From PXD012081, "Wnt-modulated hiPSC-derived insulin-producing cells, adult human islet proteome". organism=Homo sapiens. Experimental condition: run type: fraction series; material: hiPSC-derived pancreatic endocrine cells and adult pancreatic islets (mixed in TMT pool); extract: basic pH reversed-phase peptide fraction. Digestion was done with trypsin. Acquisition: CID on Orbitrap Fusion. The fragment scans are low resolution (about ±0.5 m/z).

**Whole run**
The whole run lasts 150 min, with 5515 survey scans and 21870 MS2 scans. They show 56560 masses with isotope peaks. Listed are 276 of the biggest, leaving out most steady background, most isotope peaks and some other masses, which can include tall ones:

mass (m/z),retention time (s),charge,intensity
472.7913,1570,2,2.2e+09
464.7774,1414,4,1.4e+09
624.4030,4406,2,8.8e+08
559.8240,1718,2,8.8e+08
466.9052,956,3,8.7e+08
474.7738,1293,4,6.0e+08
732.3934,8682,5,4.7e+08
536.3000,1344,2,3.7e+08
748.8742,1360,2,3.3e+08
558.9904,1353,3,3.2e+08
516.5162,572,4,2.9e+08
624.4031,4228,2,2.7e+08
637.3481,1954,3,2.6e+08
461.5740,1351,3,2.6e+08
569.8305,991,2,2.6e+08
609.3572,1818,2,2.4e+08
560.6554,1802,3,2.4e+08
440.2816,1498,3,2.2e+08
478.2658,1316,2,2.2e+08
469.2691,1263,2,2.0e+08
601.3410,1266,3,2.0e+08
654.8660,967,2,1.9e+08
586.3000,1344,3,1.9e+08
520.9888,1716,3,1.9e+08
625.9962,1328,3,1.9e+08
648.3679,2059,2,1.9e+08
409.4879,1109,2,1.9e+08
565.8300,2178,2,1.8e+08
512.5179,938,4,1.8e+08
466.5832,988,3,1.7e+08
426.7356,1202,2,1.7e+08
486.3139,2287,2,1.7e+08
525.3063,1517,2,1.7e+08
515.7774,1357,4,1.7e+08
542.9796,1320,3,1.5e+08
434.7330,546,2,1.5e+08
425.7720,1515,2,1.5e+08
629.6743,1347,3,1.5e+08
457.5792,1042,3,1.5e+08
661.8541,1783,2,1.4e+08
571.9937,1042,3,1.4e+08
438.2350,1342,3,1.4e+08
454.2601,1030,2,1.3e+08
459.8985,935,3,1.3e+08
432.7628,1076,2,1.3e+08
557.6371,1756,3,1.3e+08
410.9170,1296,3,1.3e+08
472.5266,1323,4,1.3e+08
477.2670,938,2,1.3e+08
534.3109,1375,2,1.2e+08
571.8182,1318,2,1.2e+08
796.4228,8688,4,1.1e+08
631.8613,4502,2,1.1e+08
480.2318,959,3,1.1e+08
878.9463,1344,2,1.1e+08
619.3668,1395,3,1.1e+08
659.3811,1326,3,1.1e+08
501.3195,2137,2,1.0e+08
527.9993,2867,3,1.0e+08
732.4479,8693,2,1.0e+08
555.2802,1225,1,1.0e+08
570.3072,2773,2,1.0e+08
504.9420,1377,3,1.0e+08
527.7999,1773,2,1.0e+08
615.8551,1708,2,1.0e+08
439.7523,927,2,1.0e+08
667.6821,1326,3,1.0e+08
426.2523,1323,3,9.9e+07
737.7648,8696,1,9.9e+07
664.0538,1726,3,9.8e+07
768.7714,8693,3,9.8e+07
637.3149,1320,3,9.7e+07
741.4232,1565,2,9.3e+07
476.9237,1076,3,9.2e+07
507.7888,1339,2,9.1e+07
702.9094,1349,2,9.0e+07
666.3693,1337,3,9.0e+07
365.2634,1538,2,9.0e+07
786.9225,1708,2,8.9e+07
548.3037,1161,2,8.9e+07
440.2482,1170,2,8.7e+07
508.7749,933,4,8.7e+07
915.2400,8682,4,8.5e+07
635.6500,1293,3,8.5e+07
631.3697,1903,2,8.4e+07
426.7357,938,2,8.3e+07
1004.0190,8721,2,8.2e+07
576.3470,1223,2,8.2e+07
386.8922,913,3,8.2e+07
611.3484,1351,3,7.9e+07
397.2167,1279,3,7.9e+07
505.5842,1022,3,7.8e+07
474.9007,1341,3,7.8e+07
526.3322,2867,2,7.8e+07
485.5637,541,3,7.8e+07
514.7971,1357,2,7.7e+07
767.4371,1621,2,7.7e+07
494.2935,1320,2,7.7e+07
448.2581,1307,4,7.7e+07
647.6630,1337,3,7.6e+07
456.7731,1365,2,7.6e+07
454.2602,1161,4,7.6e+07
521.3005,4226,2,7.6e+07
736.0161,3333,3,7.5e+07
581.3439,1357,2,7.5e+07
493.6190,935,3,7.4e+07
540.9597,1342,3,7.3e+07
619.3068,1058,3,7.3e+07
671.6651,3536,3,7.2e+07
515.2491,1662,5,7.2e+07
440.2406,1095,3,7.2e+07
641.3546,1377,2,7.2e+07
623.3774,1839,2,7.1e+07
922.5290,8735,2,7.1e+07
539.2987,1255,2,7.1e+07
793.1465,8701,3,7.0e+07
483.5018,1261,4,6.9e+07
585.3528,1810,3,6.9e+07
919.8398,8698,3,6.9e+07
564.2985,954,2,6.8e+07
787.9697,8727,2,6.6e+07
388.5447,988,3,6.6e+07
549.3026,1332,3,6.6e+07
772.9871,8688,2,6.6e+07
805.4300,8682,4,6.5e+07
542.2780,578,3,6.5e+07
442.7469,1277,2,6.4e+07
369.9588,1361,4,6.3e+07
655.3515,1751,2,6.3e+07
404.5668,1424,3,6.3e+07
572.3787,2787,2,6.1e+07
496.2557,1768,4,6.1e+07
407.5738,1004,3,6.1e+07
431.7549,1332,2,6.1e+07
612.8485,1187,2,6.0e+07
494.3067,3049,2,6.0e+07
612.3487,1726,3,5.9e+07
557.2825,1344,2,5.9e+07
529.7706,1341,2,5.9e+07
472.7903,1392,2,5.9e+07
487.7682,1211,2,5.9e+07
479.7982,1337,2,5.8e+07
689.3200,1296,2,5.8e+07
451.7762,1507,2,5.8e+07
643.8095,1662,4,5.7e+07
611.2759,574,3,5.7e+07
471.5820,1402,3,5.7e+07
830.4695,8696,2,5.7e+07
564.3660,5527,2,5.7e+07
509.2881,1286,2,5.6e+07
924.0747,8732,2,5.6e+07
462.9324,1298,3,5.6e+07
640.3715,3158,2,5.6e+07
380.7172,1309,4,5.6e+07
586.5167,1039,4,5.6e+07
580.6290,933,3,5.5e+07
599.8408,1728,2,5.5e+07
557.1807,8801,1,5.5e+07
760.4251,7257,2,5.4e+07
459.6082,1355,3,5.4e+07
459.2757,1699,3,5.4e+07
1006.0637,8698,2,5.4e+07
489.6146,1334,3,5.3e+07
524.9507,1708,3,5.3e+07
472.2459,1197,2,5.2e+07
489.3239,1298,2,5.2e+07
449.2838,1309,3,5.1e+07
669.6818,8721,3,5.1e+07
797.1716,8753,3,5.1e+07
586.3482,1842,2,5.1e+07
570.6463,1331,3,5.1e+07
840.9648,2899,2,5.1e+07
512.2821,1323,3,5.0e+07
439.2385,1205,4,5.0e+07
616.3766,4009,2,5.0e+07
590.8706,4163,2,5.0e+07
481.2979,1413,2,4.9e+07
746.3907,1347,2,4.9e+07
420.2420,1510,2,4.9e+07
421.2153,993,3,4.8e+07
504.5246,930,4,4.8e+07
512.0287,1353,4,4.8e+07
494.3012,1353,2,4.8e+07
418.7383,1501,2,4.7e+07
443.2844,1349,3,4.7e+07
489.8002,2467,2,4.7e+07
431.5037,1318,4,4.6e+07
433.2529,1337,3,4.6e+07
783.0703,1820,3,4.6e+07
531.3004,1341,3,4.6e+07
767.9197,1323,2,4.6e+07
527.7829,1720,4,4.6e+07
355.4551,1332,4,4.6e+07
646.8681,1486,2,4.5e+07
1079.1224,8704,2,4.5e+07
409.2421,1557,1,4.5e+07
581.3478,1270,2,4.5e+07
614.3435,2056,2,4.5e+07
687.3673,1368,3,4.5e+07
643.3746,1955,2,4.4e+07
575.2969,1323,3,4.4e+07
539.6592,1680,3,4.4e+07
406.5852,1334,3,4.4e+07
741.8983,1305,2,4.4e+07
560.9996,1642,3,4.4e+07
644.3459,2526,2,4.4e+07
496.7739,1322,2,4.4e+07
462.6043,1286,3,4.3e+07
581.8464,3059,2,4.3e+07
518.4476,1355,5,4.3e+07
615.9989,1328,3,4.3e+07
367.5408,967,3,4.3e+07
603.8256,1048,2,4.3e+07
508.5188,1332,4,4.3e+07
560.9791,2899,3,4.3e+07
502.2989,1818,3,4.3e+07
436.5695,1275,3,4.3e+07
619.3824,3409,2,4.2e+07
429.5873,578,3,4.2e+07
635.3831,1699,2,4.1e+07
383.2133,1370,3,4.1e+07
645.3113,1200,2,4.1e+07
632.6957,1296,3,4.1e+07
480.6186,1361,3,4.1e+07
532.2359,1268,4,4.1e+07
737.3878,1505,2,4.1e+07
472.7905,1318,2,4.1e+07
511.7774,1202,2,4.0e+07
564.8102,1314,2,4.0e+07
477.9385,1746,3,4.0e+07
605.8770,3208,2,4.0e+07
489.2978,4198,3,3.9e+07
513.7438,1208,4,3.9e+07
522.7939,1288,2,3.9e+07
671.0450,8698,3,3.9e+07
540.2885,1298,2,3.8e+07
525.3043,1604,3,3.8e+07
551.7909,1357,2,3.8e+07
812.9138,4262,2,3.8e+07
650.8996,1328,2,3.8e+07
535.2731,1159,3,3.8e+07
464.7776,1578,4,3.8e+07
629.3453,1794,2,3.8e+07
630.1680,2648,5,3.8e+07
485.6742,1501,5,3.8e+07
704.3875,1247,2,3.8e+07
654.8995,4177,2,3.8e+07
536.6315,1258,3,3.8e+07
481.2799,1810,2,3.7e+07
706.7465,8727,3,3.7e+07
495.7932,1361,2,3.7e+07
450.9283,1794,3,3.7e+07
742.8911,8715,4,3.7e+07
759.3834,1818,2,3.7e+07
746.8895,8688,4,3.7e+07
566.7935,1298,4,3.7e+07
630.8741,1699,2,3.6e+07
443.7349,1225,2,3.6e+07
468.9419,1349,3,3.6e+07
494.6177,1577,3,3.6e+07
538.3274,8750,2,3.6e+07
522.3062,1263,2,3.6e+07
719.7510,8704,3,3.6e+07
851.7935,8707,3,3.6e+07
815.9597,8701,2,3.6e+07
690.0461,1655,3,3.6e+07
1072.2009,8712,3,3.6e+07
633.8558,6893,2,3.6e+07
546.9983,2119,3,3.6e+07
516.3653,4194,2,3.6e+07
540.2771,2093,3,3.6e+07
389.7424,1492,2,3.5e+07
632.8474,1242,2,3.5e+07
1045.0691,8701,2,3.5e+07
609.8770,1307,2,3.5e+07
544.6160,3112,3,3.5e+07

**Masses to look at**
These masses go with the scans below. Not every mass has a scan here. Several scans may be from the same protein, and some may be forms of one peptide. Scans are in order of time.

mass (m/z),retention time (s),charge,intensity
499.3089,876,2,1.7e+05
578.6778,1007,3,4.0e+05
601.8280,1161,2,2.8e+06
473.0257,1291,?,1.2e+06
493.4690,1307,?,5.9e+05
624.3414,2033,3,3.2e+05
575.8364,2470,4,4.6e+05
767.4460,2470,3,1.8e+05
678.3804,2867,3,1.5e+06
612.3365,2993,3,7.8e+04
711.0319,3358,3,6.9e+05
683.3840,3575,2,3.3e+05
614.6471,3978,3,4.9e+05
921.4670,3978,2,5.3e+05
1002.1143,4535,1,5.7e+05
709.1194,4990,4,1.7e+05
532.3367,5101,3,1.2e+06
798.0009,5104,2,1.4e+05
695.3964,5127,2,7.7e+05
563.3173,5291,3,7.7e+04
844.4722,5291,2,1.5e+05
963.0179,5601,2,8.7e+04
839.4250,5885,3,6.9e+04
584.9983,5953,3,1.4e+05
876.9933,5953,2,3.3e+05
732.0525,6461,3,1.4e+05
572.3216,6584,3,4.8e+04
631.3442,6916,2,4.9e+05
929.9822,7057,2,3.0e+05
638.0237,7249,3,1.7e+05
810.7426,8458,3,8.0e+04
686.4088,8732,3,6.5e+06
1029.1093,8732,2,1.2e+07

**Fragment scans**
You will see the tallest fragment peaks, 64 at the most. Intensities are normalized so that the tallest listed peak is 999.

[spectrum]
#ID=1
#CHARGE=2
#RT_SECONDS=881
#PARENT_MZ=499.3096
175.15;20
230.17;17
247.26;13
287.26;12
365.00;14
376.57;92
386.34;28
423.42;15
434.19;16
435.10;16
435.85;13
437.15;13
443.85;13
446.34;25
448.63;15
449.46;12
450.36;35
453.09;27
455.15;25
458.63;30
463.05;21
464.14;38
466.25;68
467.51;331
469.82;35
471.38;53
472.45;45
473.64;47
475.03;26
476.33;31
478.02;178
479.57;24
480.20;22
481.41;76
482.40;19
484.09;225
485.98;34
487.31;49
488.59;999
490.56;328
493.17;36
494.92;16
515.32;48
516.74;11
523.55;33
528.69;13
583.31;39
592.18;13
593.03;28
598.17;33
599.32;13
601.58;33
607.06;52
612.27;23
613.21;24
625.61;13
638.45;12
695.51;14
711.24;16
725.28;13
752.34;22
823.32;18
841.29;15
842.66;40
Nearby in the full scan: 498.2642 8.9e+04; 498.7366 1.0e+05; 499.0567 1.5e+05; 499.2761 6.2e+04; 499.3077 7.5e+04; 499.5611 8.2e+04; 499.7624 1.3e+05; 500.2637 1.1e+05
Proposed peptide: (tmt)-GVPRSPR (prob. 0.90)
Interpreted peaks:
175.15 → y1+
386.34 → b2+
490.56 → parent-H2O++
515.32 → y4+
612.27 → y5+

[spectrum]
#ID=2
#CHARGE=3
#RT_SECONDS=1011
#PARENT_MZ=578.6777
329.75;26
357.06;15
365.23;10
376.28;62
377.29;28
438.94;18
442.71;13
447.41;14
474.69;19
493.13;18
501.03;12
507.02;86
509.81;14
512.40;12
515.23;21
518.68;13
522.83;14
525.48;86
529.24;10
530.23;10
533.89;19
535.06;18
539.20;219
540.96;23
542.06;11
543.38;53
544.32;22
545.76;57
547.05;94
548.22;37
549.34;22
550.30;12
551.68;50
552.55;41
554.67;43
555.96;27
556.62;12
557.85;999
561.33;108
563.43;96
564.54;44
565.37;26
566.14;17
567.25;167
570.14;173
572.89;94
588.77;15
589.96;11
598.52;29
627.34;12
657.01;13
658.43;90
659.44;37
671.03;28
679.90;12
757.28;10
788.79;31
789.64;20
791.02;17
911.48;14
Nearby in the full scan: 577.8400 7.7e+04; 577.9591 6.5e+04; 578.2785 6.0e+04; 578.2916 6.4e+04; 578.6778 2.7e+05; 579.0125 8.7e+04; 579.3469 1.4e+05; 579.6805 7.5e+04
Proposed peptide: (tmt)-K(tmt)AAM(ox)AEPNAK(tmt) (prob. 0.99)
Interpreted peaks:
376.28 → y1+
539.20 → b6++ or y8++
543.38 → y3-H2O+
561.33 → y3+
572.89 → parent-H2O+++
658.43 → y4+ or b2+

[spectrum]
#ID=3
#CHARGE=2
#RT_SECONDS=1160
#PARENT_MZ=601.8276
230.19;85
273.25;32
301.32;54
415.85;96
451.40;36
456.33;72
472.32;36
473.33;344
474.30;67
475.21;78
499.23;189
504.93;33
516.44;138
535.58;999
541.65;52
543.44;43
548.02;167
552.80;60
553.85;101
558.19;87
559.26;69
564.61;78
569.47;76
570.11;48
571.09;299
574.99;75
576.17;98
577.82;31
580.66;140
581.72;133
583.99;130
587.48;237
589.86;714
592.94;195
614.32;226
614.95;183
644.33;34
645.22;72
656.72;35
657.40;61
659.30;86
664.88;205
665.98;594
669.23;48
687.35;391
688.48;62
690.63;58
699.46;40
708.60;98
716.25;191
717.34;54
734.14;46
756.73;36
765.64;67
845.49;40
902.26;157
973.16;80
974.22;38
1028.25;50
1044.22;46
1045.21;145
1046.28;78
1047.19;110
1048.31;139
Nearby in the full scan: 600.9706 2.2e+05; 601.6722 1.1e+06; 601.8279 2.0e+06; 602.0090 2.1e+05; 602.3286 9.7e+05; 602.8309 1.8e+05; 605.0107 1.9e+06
Proposed peptide: (tmt)-AGGGSQPPFR (prob. 0.75) or another sequence or form (prob. 0.25)
Interpreted peaks:
273.25 → a1+
301.32 → b1+
472.32 → b4+
499.23 → y4-NH3+
516.44 → y4+
592.94 → parent-H2O++
644.33 → y5+
669.23 → b6-H2O+
687.35 → b6+
688.48 → b6+ isotope
845.49 → y8+
902.26 → y9+

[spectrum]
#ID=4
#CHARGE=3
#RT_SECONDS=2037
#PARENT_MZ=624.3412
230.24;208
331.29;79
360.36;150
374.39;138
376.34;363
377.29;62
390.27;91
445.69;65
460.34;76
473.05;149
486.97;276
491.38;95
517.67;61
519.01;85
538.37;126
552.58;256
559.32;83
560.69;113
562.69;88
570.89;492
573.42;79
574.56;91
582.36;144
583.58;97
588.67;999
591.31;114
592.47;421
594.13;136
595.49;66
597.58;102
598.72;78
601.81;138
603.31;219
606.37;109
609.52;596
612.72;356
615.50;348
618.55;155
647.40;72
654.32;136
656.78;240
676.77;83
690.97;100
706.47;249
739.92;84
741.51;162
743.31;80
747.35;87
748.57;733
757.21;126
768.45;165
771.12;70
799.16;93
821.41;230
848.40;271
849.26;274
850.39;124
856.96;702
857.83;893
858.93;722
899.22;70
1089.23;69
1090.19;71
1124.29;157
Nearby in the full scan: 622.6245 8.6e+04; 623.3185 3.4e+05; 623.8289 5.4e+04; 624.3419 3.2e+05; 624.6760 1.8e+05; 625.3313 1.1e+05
Proposed peptide: (tmt)-C(cam)K(tmt)PQMNYDK(tmt) (prob. 0.99)
Interpreted peaks:
374.39 → b2++
376.34 → y1+
377.29 → y1+ isotope
390.27 → b1+
486.97 → b4++
491.38 → y2+
552.58 → b5++
562.69 → y7++
609.52 → b6++
618.55 → parent-H2O+++
654.32 → y3+
690.97 → b7++
741.51 → y8++
747.35 → b2+
748.57 → b8++
768.45 → y4+

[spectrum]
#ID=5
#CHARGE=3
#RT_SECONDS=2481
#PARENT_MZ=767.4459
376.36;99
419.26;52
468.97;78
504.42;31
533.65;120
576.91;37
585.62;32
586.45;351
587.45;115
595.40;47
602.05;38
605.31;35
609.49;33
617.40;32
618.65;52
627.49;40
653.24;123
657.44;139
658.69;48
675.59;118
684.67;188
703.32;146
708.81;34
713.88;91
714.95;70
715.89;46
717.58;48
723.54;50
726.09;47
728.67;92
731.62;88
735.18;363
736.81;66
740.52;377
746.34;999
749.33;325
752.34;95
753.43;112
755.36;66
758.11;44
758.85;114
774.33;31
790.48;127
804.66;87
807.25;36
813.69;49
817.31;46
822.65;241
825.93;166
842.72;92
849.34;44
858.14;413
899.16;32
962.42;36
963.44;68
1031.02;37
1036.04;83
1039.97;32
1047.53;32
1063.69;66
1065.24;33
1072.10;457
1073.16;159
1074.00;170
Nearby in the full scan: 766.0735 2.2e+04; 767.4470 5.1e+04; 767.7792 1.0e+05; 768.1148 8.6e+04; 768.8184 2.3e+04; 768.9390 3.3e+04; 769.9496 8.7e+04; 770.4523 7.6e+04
Proposed peptide: (tmt)-K(tmt)HLVESTNEM(ox)APLK(tmt) (prob. 0.99)
Interpreted peaks:
376.36 → y1+
533.65 → b5++
586.45 → y3+
627.49 → b7++
657.44 → y4+
675.59 → b8-H2O++
684.67 → b8++
749.33 → b9++
804.66 → y5+
822.65 → b10++
858.14 → b11++
1047.53 → y7+

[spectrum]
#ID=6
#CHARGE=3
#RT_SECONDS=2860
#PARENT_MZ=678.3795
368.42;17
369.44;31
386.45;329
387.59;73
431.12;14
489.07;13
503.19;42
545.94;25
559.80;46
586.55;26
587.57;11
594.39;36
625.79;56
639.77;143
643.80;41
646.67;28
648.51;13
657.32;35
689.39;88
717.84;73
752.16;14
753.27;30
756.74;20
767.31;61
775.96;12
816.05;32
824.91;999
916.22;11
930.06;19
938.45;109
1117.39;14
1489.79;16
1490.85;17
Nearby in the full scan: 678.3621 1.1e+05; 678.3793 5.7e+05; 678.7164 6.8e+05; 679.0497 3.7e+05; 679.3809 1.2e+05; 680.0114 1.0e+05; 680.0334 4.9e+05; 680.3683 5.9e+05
Proposed peptide: (tmt)-SK(tmt)VSGSLC(cam)VGVDPNR (prob. 0.99)
Interpreted peaks:
369.44 → y3-NH3+
386.45 → y3+
503.19 → b6++
559.80 → b7++
639.77 → b8++
646.67 → a2+
657.32 → y6+
689.39 → b9++
717.84 → b10++
767.31 → b11++
824.91 → b12++

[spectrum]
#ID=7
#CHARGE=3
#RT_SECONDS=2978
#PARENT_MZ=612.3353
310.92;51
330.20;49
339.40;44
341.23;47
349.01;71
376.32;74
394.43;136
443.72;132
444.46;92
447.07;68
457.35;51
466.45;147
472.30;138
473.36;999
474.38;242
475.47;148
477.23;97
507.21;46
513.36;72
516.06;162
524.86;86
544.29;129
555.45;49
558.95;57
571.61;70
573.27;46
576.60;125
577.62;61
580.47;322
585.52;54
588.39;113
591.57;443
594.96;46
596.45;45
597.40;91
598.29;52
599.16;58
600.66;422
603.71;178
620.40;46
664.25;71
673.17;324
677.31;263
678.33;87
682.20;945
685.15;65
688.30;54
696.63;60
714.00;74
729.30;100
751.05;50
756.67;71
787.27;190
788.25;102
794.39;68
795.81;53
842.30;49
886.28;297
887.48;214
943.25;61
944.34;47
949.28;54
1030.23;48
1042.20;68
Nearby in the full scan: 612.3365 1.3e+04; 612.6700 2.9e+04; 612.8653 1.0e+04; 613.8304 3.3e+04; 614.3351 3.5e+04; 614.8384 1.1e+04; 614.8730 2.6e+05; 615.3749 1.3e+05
Proposed peptide: (tmt)-ALNC(cam)VVGSQGM(ox)PK(tmt) (prob. 0.99)
Interpreted peaks:
376.32 → y1+
443.72 → b6++
472.30 → b7++
473.36 → y2+
474.38 → y2+ isotope
524.86 → y8++
620.40 → y3+
677.31 → y4+
678.33 → y4+ isotope
682.20 → b11++
688.30 → b4+
787.27 → b5+
788.25 → b5+ isotope
886.28 → b6+
887.48 → b6+ isotope
949.28 → y7+

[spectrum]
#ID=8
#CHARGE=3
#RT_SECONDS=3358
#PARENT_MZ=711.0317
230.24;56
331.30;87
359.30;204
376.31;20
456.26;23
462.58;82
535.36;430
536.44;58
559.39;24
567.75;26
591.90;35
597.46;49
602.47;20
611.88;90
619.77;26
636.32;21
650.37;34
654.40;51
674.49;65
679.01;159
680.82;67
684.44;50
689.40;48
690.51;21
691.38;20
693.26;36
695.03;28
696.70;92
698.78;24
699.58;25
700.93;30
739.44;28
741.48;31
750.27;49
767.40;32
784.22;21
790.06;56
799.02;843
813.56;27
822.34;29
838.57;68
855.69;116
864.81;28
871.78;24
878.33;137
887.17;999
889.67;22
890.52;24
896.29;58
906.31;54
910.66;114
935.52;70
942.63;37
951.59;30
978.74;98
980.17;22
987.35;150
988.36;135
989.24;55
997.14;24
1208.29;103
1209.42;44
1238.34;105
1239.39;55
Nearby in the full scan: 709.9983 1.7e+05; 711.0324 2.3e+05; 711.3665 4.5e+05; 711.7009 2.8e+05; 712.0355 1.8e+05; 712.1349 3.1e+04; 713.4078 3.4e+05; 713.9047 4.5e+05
Proposed peptide: (tmt)-EPPTIRPNSPYDLC(cam)SR (prob. 0.99)
Interpreted peaks:
331.30 → a1+
359.30 → b1+
456.26 → b2+
462.58 → b6++
535.36 → y4+
536.44 → y4+ isotope
650.37 → y5+
654.40 → b4+
741.48 → b11++
767.40 → b5+
799.02 → b12++
813.56 → y6+
838.57 → y14++
855.69 → b13++
878.33 → y15-H2O++ or y15-NH3++
887.17 → y15++
910.66 → y7+
935.52 → b14++

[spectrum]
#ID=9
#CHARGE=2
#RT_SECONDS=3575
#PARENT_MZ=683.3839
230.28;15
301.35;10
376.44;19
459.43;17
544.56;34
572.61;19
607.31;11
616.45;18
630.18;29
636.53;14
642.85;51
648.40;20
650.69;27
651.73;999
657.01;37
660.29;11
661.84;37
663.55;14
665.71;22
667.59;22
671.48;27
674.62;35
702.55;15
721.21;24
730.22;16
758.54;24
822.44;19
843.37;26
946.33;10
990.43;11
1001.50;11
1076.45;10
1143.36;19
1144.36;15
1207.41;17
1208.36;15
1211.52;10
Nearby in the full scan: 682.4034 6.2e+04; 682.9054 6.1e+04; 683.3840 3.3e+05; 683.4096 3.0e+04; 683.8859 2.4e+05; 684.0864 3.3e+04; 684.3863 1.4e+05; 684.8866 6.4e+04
Proposed peptide: (tmt)-ANEWLM(ox)K(tmt) (prob. 0.90)
Interpreted peaks:
674.62 → parent-H2O++
843.37 → b5+

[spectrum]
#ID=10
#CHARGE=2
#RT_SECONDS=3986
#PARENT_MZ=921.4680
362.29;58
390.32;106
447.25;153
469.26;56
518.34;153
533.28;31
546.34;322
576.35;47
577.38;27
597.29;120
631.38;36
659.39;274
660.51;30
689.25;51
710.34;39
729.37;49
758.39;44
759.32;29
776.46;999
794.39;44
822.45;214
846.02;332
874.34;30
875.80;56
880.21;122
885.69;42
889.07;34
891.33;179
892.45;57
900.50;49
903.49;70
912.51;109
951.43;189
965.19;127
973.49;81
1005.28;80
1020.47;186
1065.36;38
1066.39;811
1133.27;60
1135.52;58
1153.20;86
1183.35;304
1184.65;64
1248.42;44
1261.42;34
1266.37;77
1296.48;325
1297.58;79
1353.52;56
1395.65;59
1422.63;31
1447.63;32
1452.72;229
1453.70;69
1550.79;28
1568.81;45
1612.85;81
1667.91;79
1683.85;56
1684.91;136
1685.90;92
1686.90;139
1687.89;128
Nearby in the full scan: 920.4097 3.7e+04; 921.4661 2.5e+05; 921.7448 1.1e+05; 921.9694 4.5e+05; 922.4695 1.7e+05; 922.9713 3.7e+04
Proposed peptide: (tmt)-C(cam)GVLYEDSLSSQVR (prob. 0.99)
Interpreted peaks:
362.29 → a1+
390.32 → b1+
447.25 → b2+
518.34 → a3+
546.34 → b3+
576.35 → y5+
631.38 → a4+
659.39 → b4+
660.51 → b4+ isotope
689.25 → y6+
758.39 → y7-H2O+
776.46 → y7+
794.39 → a5+
822.45 → b5+
874.34 → y8-NH3+
891.33 → y8+
892.45 → y8+ isotope
912.51 → parent-H2O++
951.43 → b6+
1020.47 → y9+
1066.39 → b7+
1135.52 → b8-H2O+
1183.35 → y10+
1296.48 → y11+
1297.58 → y11+ isotope
1353.52 → b10+
1395.65 → y12+
1422.63 → b11-H2O+
1452.72 → y13+
1453.70 → y13+ isotope
1550.79 → b12-H2O+
1568.81 → b12+
1667.91 → b13+

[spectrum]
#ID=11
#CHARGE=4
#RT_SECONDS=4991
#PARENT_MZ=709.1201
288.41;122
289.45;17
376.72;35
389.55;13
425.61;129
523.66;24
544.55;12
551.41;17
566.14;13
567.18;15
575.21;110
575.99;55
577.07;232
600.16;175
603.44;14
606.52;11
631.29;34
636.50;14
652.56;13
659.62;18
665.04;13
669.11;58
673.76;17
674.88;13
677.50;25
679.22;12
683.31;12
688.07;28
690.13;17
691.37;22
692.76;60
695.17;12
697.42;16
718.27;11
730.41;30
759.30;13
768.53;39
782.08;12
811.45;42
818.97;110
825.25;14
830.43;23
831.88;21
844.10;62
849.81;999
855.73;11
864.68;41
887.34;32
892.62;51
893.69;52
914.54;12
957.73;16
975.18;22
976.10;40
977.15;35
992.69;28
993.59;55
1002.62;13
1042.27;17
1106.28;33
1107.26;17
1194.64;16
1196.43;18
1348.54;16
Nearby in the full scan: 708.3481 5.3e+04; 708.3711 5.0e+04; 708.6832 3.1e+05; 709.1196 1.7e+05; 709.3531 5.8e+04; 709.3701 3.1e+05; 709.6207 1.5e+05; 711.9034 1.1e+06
Proposed peptide: (tmt)-GYRQDAYDGK(tmt)DYIALNEDLR (prob. 0.98)
Interpreted peaks:
288.41 → y2+
425.61 → b5++
577.07 → b11+++
600.16 → b8++
830.43 → y7+
849.81 → b18+++ or b5+
864.68 → b11++
892.62 → a6+

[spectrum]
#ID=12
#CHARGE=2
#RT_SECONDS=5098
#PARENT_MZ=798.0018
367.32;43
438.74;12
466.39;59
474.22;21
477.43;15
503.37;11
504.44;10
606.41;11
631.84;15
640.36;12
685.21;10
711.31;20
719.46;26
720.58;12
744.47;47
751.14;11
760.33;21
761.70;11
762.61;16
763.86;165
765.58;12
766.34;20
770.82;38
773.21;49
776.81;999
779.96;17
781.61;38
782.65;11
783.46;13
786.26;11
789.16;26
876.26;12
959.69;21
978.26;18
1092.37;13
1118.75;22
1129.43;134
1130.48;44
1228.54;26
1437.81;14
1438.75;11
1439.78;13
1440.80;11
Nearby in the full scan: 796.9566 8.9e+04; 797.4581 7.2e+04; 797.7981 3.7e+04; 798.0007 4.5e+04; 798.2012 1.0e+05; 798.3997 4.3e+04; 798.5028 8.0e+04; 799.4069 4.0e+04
Proposed peptide: (tmt)-HVPSLILETK(tmt) (prob. 0.99)
Interpreted peaks:
367.32 → b1+
466.39 → b2+
477.43 → y2+
606.41 → y3+
719.46 → y4+
720.58 → y4+ isotope
789.16 → parent-H2O++
1118.75 → b8+

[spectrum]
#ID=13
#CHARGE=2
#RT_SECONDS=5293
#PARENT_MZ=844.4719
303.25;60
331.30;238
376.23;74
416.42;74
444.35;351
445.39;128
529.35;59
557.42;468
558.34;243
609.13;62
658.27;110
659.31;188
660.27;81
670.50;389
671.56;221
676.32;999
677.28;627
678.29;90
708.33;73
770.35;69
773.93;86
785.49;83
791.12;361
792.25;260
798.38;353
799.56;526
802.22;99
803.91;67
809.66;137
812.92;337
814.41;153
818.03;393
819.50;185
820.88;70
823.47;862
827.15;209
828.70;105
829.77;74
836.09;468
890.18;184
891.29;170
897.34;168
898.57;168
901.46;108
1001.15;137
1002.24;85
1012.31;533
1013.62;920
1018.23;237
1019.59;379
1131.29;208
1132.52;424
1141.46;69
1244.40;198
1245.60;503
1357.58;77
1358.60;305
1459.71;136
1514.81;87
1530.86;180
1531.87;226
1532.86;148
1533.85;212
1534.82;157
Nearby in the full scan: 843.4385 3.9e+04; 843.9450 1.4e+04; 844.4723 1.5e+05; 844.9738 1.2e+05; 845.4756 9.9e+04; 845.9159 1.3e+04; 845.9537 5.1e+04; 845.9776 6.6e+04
Proposed peptide: (tmt)-TILLQVDQNC(cam)VR (prob. 0.99)
Interpreted peaks:
303.25 → a1+
331.30 → b1+
416.42 → a2+
444.35 → b2+
445.39 → b2+ isotope
529.35 → a3+
557.42 → b3+
658.27 → y5-H2O+
659.31 → y5-NH3+
660.27 → y5-NH3+ isotope
670.50 → b4+
671.56 → b4+ isotope
676.32 → y5+
770.35 → a5+
791.12 → y6+
798.38 → b5+
890.18 → y7+
1018.23 → y8+
1244.40 → y10+
1357.58 → y11+

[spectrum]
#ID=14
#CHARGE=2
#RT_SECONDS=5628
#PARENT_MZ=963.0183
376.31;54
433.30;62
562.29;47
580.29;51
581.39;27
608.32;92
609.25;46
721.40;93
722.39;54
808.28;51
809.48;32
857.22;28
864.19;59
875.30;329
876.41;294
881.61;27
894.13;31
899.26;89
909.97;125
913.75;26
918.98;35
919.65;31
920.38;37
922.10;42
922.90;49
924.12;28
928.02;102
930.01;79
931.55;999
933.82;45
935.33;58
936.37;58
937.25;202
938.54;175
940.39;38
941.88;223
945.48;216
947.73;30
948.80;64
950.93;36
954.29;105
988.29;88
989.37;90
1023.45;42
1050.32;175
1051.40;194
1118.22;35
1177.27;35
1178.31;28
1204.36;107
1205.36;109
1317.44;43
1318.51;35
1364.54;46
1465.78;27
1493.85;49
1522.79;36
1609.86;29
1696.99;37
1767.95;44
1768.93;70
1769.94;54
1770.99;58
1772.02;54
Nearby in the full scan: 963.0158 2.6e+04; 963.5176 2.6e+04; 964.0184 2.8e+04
Proposed peptide: (tmt)-SSGFISELPSEEGK(tmt) (prob. 0.99)
Interpreted peaks:
562.29 → y3+
580.29 → a4+
608.32 → b4+
609.25 → b4+ isotope
721.40 → b5+
722.39 → b5+ isotope
808.28 → b6+
809.48 → b6+ isotope
857.22 → y6-H2O+
875.30 → y6+
937.25 → b7+
988.29 → y7+
1050.32 → b8+
1204.36 → y9+
1317.44 → y10+
1318.51 → y10+ isotope

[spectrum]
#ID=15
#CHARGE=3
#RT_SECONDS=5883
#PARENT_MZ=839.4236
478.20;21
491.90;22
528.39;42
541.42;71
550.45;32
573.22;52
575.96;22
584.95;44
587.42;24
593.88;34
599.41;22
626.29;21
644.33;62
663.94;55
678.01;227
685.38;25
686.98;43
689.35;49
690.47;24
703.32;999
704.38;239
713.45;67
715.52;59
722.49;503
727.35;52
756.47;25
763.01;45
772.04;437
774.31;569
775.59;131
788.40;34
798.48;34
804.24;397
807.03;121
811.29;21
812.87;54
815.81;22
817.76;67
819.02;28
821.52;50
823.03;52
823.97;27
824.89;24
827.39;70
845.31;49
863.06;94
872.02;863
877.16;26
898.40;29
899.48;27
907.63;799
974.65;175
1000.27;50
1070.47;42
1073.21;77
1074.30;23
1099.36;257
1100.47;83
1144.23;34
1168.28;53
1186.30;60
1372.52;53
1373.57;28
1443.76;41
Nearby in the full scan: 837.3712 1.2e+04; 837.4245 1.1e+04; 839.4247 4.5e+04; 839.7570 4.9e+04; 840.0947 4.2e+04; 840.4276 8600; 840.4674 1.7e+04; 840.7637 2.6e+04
Proposed peptide: (tmt)-GLQAQDGTVSWAVEAAPQTSDR (prob. 0.99)
Interpreted peaks:
478.20 → y4+
599.41 → b4+
678.01 → b11-H2O++
703.32 → y6+
704.38 → y6+ isotope
722.49 → b12++
727.35 → b5+
772.04 → b13++
774.31 → y7+
845.31 → y8+
863.06 → b15-H2O++
872.02 → b15++
907.63 → b16++
974.65 → y9+
1000.27 → b8+
1070.47 → b19++
1099.36 → b9+
1100.47 → b9+ isotope
1372.52 → b11+
1373.57 → b11+ isotope
1443.76 → b12+

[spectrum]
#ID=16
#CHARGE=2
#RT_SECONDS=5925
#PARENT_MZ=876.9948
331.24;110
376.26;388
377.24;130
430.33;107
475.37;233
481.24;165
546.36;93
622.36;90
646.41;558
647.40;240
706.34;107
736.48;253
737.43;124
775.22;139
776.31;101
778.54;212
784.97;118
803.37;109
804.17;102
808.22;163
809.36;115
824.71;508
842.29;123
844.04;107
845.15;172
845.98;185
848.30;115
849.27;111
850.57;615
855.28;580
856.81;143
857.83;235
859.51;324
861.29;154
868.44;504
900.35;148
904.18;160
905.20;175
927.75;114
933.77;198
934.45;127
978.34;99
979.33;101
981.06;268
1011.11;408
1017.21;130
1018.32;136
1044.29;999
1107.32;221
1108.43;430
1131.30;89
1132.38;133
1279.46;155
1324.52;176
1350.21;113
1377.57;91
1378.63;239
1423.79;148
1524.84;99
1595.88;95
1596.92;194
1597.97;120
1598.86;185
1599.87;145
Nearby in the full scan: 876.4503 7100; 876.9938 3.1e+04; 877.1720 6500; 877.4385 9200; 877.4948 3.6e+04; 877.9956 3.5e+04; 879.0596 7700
Proposed peptide: (tmt)-TVTDEEINFVK(tmt) (prob. 0.99)
Interpreted peaks:
331.24 → b1+
376.26 → y1+
377.24 → y1+ isotope
430.33 → b2+
475.37 → y2+
622.36 → y3+
646.41 → b4+
647.40 → b4+ isotope
736.48 → y4+
737.43 → y4+ isotope
868.44 → parent-H2O++

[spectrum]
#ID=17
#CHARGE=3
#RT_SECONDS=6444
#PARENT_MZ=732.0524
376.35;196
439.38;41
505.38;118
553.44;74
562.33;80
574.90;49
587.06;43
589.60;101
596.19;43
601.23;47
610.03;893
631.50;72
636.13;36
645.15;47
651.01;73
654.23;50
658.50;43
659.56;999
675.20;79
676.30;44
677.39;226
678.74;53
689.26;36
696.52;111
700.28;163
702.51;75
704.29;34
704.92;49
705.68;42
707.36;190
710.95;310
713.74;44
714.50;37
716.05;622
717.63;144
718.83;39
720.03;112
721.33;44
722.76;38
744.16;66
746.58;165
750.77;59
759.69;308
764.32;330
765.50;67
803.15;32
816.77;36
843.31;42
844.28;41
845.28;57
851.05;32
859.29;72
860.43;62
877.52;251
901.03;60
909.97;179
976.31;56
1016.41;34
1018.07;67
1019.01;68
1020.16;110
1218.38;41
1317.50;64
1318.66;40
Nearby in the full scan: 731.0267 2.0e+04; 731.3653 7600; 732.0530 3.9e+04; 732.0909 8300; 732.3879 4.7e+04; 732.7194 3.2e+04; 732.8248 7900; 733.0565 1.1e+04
Proposed peptide: (tmt)-SGTNC(cam)LENLVISN(deam)GEK(tmt) (prob. 0.95)
Interpreted peaks:
376.35 → y1+
505.38 → y2+
553.44 → b8++
562.33 → y3+
610.03 → b9++
659.56 → b10++
677.39 → y4+
707.36 → b11-H2O++ or b11-NH3++
716.05 → b11++
721.33 → a5+
759.69 → b12++
764.32 → y5+
765.50 → y5+ isotope
877.52 → y6+
909.97 → b15++

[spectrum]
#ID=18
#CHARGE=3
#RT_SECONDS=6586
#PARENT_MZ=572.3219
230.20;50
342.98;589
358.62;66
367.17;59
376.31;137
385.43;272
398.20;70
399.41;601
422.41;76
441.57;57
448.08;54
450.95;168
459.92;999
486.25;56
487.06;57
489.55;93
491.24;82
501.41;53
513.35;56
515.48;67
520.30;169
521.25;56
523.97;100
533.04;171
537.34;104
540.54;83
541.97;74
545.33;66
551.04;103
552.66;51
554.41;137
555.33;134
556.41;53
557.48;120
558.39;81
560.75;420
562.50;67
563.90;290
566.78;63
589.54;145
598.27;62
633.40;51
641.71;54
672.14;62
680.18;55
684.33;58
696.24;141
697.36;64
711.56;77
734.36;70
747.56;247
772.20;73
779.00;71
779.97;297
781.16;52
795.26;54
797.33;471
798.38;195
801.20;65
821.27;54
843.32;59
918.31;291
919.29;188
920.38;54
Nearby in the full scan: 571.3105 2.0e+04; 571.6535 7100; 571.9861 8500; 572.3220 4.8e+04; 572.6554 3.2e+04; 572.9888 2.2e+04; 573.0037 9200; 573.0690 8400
Proposed peptide: (tmt)-HM(ox)LGLPSTLFTPR (prob. 0.99)
Interpreted peaks:
342.98 → b4++
367.17 → b1+
399.41 → b5++
459.92 → y8++
486.25 → a2+
491.24 → b7++
520.30 → y4+
521.25 → y4+ isotope
598.27 → b9++
633.40 → y5+
684.33 → b4+
734.36 → y6+
797.33 → b5+
798.38 → b5+ isotope
821.27 → y7+
918.31 → y8+
919.29 → y8+ isotope

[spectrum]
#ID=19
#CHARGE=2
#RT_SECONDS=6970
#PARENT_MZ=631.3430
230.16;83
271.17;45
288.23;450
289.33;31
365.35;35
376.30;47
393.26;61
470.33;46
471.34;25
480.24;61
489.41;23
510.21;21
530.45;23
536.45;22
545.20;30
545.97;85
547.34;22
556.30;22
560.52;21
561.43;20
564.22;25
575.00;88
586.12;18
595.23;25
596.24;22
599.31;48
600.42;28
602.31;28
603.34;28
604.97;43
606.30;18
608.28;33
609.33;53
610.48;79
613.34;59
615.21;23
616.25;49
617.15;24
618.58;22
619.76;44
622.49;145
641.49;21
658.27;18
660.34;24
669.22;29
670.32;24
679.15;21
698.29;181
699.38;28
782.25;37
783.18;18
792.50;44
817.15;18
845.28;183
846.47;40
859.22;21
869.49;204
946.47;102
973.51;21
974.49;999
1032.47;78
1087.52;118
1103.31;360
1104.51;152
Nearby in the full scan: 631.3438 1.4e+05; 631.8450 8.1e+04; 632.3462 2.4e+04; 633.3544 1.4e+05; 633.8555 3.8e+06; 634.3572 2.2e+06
Proposed peptide: (tmt)-YSFAFELR (prob. 0.98)
Interpreted peaks:
271.17 → y2-NH3+
288.23 → y2+
393.26 → b1+
480.24 → b2+
547.34 → y4-NH3+
564.22 → y4+
599.31 → a3+
609.33 → b3-H2O+
622.49 → parent-H2O++
698.29 → b4+
699.38 → b4+ isotope
845.28 → b5+
846.47 → b5+ isotope
869.49 → y7+
946.47 → a6+
974.49 → b6+
1087.52 → b7+

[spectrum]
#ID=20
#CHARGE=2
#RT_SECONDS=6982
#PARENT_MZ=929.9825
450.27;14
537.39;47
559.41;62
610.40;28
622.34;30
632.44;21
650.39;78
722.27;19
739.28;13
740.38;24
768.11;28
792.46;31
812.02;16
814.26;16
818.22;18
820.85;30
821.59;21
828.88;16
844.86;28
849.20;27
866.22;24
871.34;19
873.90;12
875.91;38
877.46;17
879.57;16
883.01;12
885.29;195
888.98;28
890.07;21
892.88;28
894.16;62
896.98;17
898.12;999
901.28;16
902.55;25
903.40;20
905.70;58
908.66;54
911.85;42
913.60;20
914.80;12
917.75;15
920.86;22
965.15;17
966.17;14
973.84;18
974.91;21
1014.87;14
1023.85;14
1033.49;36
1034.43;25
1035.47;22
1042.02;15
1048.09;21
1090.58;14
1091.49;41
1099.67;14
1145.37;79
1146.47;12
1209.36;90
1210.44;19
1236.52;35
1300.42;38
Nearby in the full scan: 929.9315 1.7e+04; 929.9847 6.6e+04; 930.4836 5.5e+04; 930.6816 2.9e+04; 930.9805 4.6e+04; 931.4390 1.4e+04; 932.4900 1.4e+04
Proposed peptide: (tmt)-GYSIPFM(ox)GSDVSVVR (prob. 0.90)
Interpreted peaks:
537.39 → b3+
559.41 → y5+
622.34 → a4+
632.44 → b4-H2O+
650.39 → b4+
920.86 → parent-H2O++
1209.36 → y11+
1210.44 → y11+ isotope
1300.42 → b10+

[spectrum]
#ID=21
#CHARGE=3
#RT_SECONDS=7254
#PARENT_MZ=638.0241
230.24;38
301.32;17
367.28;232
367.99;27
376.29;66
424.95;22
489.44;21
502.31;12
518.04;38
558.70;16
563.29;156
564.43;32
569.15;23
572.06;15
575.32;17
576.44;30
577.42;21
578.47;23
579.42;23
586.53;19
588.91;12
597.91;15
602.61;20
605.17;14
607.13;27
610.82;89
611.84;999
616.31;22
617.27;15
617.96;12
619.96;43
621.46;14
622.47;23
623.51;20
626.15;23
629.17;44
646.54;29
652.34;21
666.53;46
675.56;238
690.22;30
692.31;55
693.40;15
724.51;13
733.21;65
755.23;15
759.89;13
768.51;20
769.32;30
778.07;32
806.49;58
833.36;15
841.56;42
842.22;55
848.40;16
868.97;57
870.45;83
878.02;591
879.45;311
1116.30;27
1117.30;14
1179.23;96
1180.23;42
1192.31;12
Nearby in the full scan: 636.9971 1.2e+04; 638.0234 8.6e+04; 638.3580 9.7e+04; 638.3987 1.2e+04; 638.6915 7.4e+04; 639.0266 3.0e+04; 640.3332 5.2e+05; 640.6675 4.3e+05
Proposed peptide: (tmt)-AFDEWWDK(tmt)K(tmt) (prob. 0.99)
Interpreted peaks:
367.28 → y2++
376.29 → y1+
563.29 → b3+
564.43 → b3+ isotope
610.82 → y5++
675.56 → y6++
692.31 → b4+
693.40 → b4+ isotope
806.49 → y8++
878.02 → b5+
1179.23 → b7+
1180.23 → b7+ isotope

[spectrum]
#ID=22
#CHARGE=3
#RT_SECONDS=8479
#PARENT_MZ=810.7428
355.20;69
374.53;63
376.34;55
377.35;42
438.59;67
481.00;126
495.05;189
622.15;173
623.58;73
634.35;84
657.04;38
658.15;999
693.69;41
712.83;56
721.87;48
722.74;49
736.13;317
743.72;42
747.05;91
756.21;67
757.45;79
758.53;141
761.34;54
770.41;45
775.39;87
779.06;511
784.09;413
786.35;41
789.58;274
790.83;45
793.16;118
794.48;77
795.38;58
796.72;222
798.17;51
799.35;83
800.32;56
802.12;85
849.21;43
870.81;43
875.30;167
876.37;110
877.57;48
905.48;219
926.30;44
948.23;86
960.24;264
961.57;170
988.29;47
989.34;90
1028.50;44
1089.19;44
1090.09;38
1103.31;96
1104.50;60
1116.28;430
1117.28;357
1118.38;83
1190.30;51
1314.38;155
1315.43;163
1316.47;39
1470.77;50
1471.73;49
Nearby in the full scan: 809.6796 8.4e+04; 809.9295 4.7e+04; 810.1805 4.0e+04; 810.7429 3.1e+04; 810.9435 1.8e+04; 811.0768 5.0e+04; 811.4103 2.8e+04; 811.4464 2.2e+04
Proposed peptide: (tmt)-FPC(cam)LQLQPQEPQIGGEGM(ox)R (prob. 0.99)
Interpreted peaks:
481.00 → y9++
622.15 → y6+
634.35 → b3+
658.15 → y12++
721.87 → y13++
736.13 → b10++
747.05 → b4+
775.39 → b11-H2O++
784.09 → b11++
875.30 → b5+
876.37 → b5+ isotope
905.48 → b13++
960.24 → y9+
961.57 → b15++
988.29 → b6+
1089.19 → y10+
1090.09 → y10+ isotope
1116.28 → b7+
1117.28 → b7+ isotope
1314.38 → y12+
1470.77 → b10+
1471.73 → b10+ isotope

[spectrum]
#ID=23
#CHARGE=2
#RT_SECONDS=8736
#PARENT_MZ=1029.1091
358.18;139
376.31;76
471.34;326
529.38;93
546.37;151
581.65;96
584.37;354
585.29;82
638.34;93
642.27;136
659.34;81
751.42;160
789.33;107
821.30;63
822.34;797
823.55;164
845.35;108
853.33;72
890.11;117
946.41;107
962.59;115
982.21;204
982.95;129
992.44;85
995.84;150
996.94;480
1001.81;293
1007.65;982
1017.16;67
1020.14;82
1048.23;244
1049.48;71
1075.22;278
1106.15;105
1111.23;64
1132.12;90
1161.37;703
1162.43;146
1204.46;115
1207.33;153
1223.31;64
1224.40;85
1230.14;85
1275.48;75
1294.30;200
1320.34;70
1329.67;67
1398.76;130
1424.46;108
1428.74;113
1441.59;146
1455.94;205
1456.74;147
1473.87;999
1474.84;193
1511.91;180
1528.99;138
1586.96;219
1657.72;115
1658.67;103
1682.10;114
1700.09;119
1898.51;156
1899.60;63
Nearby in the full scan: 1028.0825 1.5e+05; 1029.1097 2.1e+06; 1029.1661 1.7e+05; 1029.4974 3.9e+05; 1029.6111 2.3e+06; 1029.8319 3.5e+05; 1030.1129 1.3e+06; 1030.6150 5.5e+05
Proposed peptide: (tmt)-QILPTAEETWLGLK(tmt) (prob. 0.90) or (tmt)-QIIPTAEETWLGLK(tmt) (prob. 0.05)
Leucine and isoleucine cannot be told apart here.
Interpreted peaks for the leading candidate:
358.18 → b1+
376.31 → y1+
471.34 → b2+
529.38 → y3-NH3+ or y7-H2O++
546.37 → y3+
584.37 → b3+
585.29 → b3+ isotope
638.34 → y9++
659.34 → y4+
845.35 → y5+
853.33 → b6+
946.41 → y6+
1020.14 → parent-H2O++
1204.46 → y8+
1275.48 → y9+
1398.76 → b10+
1473.87 → y11+
1474.84 → y11+ isotope
1511.91 → b11+
1586.96 → y12+
1682.10 → b13+ or y13-H2O+
1700.09 → y13+

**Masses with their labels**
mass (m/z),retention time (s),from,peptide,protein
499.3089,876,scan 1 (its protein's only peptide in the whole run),(tmt)-GVPRSPR,KANK3 (rests on one peptide)
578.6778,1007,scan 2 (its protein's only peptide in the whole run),(tmt)-K(tmt)AAM(ox)AEPNAK(tmt),SQLE (rests on one peptide)
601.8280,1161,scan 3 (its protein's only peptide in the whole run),(tmt)-AGGGSQPPFR (uncertain),"PLXNA1, if the peptide is right (rests on one peptide)"
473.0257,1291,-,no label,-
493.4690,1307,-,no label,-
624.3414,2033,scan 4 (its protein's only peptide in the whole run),(tmt)-C(cam)K(tmt)PQMNYDK(tmt),ERF (or a close relative) (rests on one peptide)
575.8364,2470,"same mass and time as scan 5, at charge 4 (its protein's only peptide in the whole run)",(tmt)-K(tmt)HLVESTNEM(ox)APLK(tmt),UGGT1 (rests on one peptide)
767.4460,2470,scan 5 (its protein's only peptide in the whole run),(tmt)-K(tmt)HLVESTNEM(ox)APLK(tmt),UGGT1 (rests on one peptide)
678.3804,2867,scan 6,(tmt)-SK(tmt)VSGSLC(cam)VGVDPNR,CPA2
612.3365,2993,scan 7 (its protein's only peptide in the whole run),(tmt)-ALNC(cam)VVGSQGM(ox)PK(tmt),TCP1 (rests on one peptide)
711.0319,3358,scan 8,(tmt)-EPPTIRPNSPYDLC(cam)SR,USP28
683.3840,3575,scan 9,(tmt)-ANEWLM(ox)K(tmt),MYH14
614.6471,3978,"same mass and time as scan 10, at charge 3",(tmt)-C(cam)GVLYEDSLSSQVR,ITM2C
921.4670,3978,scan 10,(tmt)-C(cam)GVLYEDSLSSQVR,ITM2C
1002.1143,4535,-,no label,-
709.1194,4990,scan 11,(tmt)-GYRQDAYDGK(tmt)DYIALNEDLR,HLA-A
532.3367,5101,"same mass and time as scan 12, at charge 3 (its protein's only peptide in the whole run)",(tmt)-HVPSLILETK(tmt),AACS (rests on one peptide)
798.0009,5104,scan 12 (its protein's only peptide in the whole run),(tmt)-HVPSLILETK(tmt),AACS (rests on one peptide)
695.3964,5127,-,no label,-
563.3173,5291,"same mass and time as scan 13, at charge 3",(tmt)-TILLQVDQNC(cam)VR,UVRAG
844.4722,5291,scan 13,(tmt)-TILLQVDQNC(cam)VR,UVRAG
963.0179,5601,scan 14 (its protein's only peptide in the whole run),(tmt)-SSGFISELPSEEGK(tmt),CARMIL1 (rests on one peptide)
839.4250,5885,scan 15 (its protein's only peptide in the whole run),(tmt)-GLQAQDGTVSWAVEAAPQTSDR,NACAD (rests on one peptide)
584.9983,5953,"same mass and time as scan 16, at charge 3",(tmt)-TVTDEEINFVK(tmt),USP28
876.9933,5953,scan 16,(tmt)-TVTDEEINFVK(tmt),USP28
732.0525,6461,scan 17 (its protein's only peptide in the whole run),(tmt)-SGTNC(cam)LENLVISN(deam)GEK(tmt),ARFGEF2 (rests on one peptide)
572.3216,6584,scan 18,(tmt)-HM(ox)LGLPSTLFTPR,MAP2K7
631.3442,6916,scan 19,(tmt)-YSFAFELR,CPA2
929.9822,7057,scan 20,(tmt)-GYSIPFM(ox)GSDVSVVR,SCCPDH
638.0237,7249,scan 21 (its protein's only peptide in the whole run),(tmt)-AFDEWWDK(tmt)K(tmt),SETD1B (rests on one peptide)
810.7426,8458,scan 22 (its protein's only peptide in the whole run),(tmt)-FPC(cam)LQLQPQEPQIGGEGM(ox)R,NSUN6 (rests on one peptide)
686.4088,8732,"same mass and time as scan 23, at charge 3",(tmt)-QILPTAEETWLGLK(tmt),CPA2 (or a close relative)
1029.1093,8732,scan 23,(tmt)-QILPTAEETWLGLK(tmt),CPA2 (or a close relative)

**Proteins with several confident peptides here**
- Scans 6, 19 and 23: 3 peptides of Carboxypeptidase A2 (CPA2, P48052). These scans cover residues 241-255, 375-382 and 395-408 of its 419 residues. 1 of the peptides could also come from a close relative.
- Scans 8 and 16: 2 peptides of Ubiquitin carboxyl-terminal hydrolase 28 (USP28, Q96RU2). These scans cover residues 532-542 and 1045-1060 of its 1077 residues.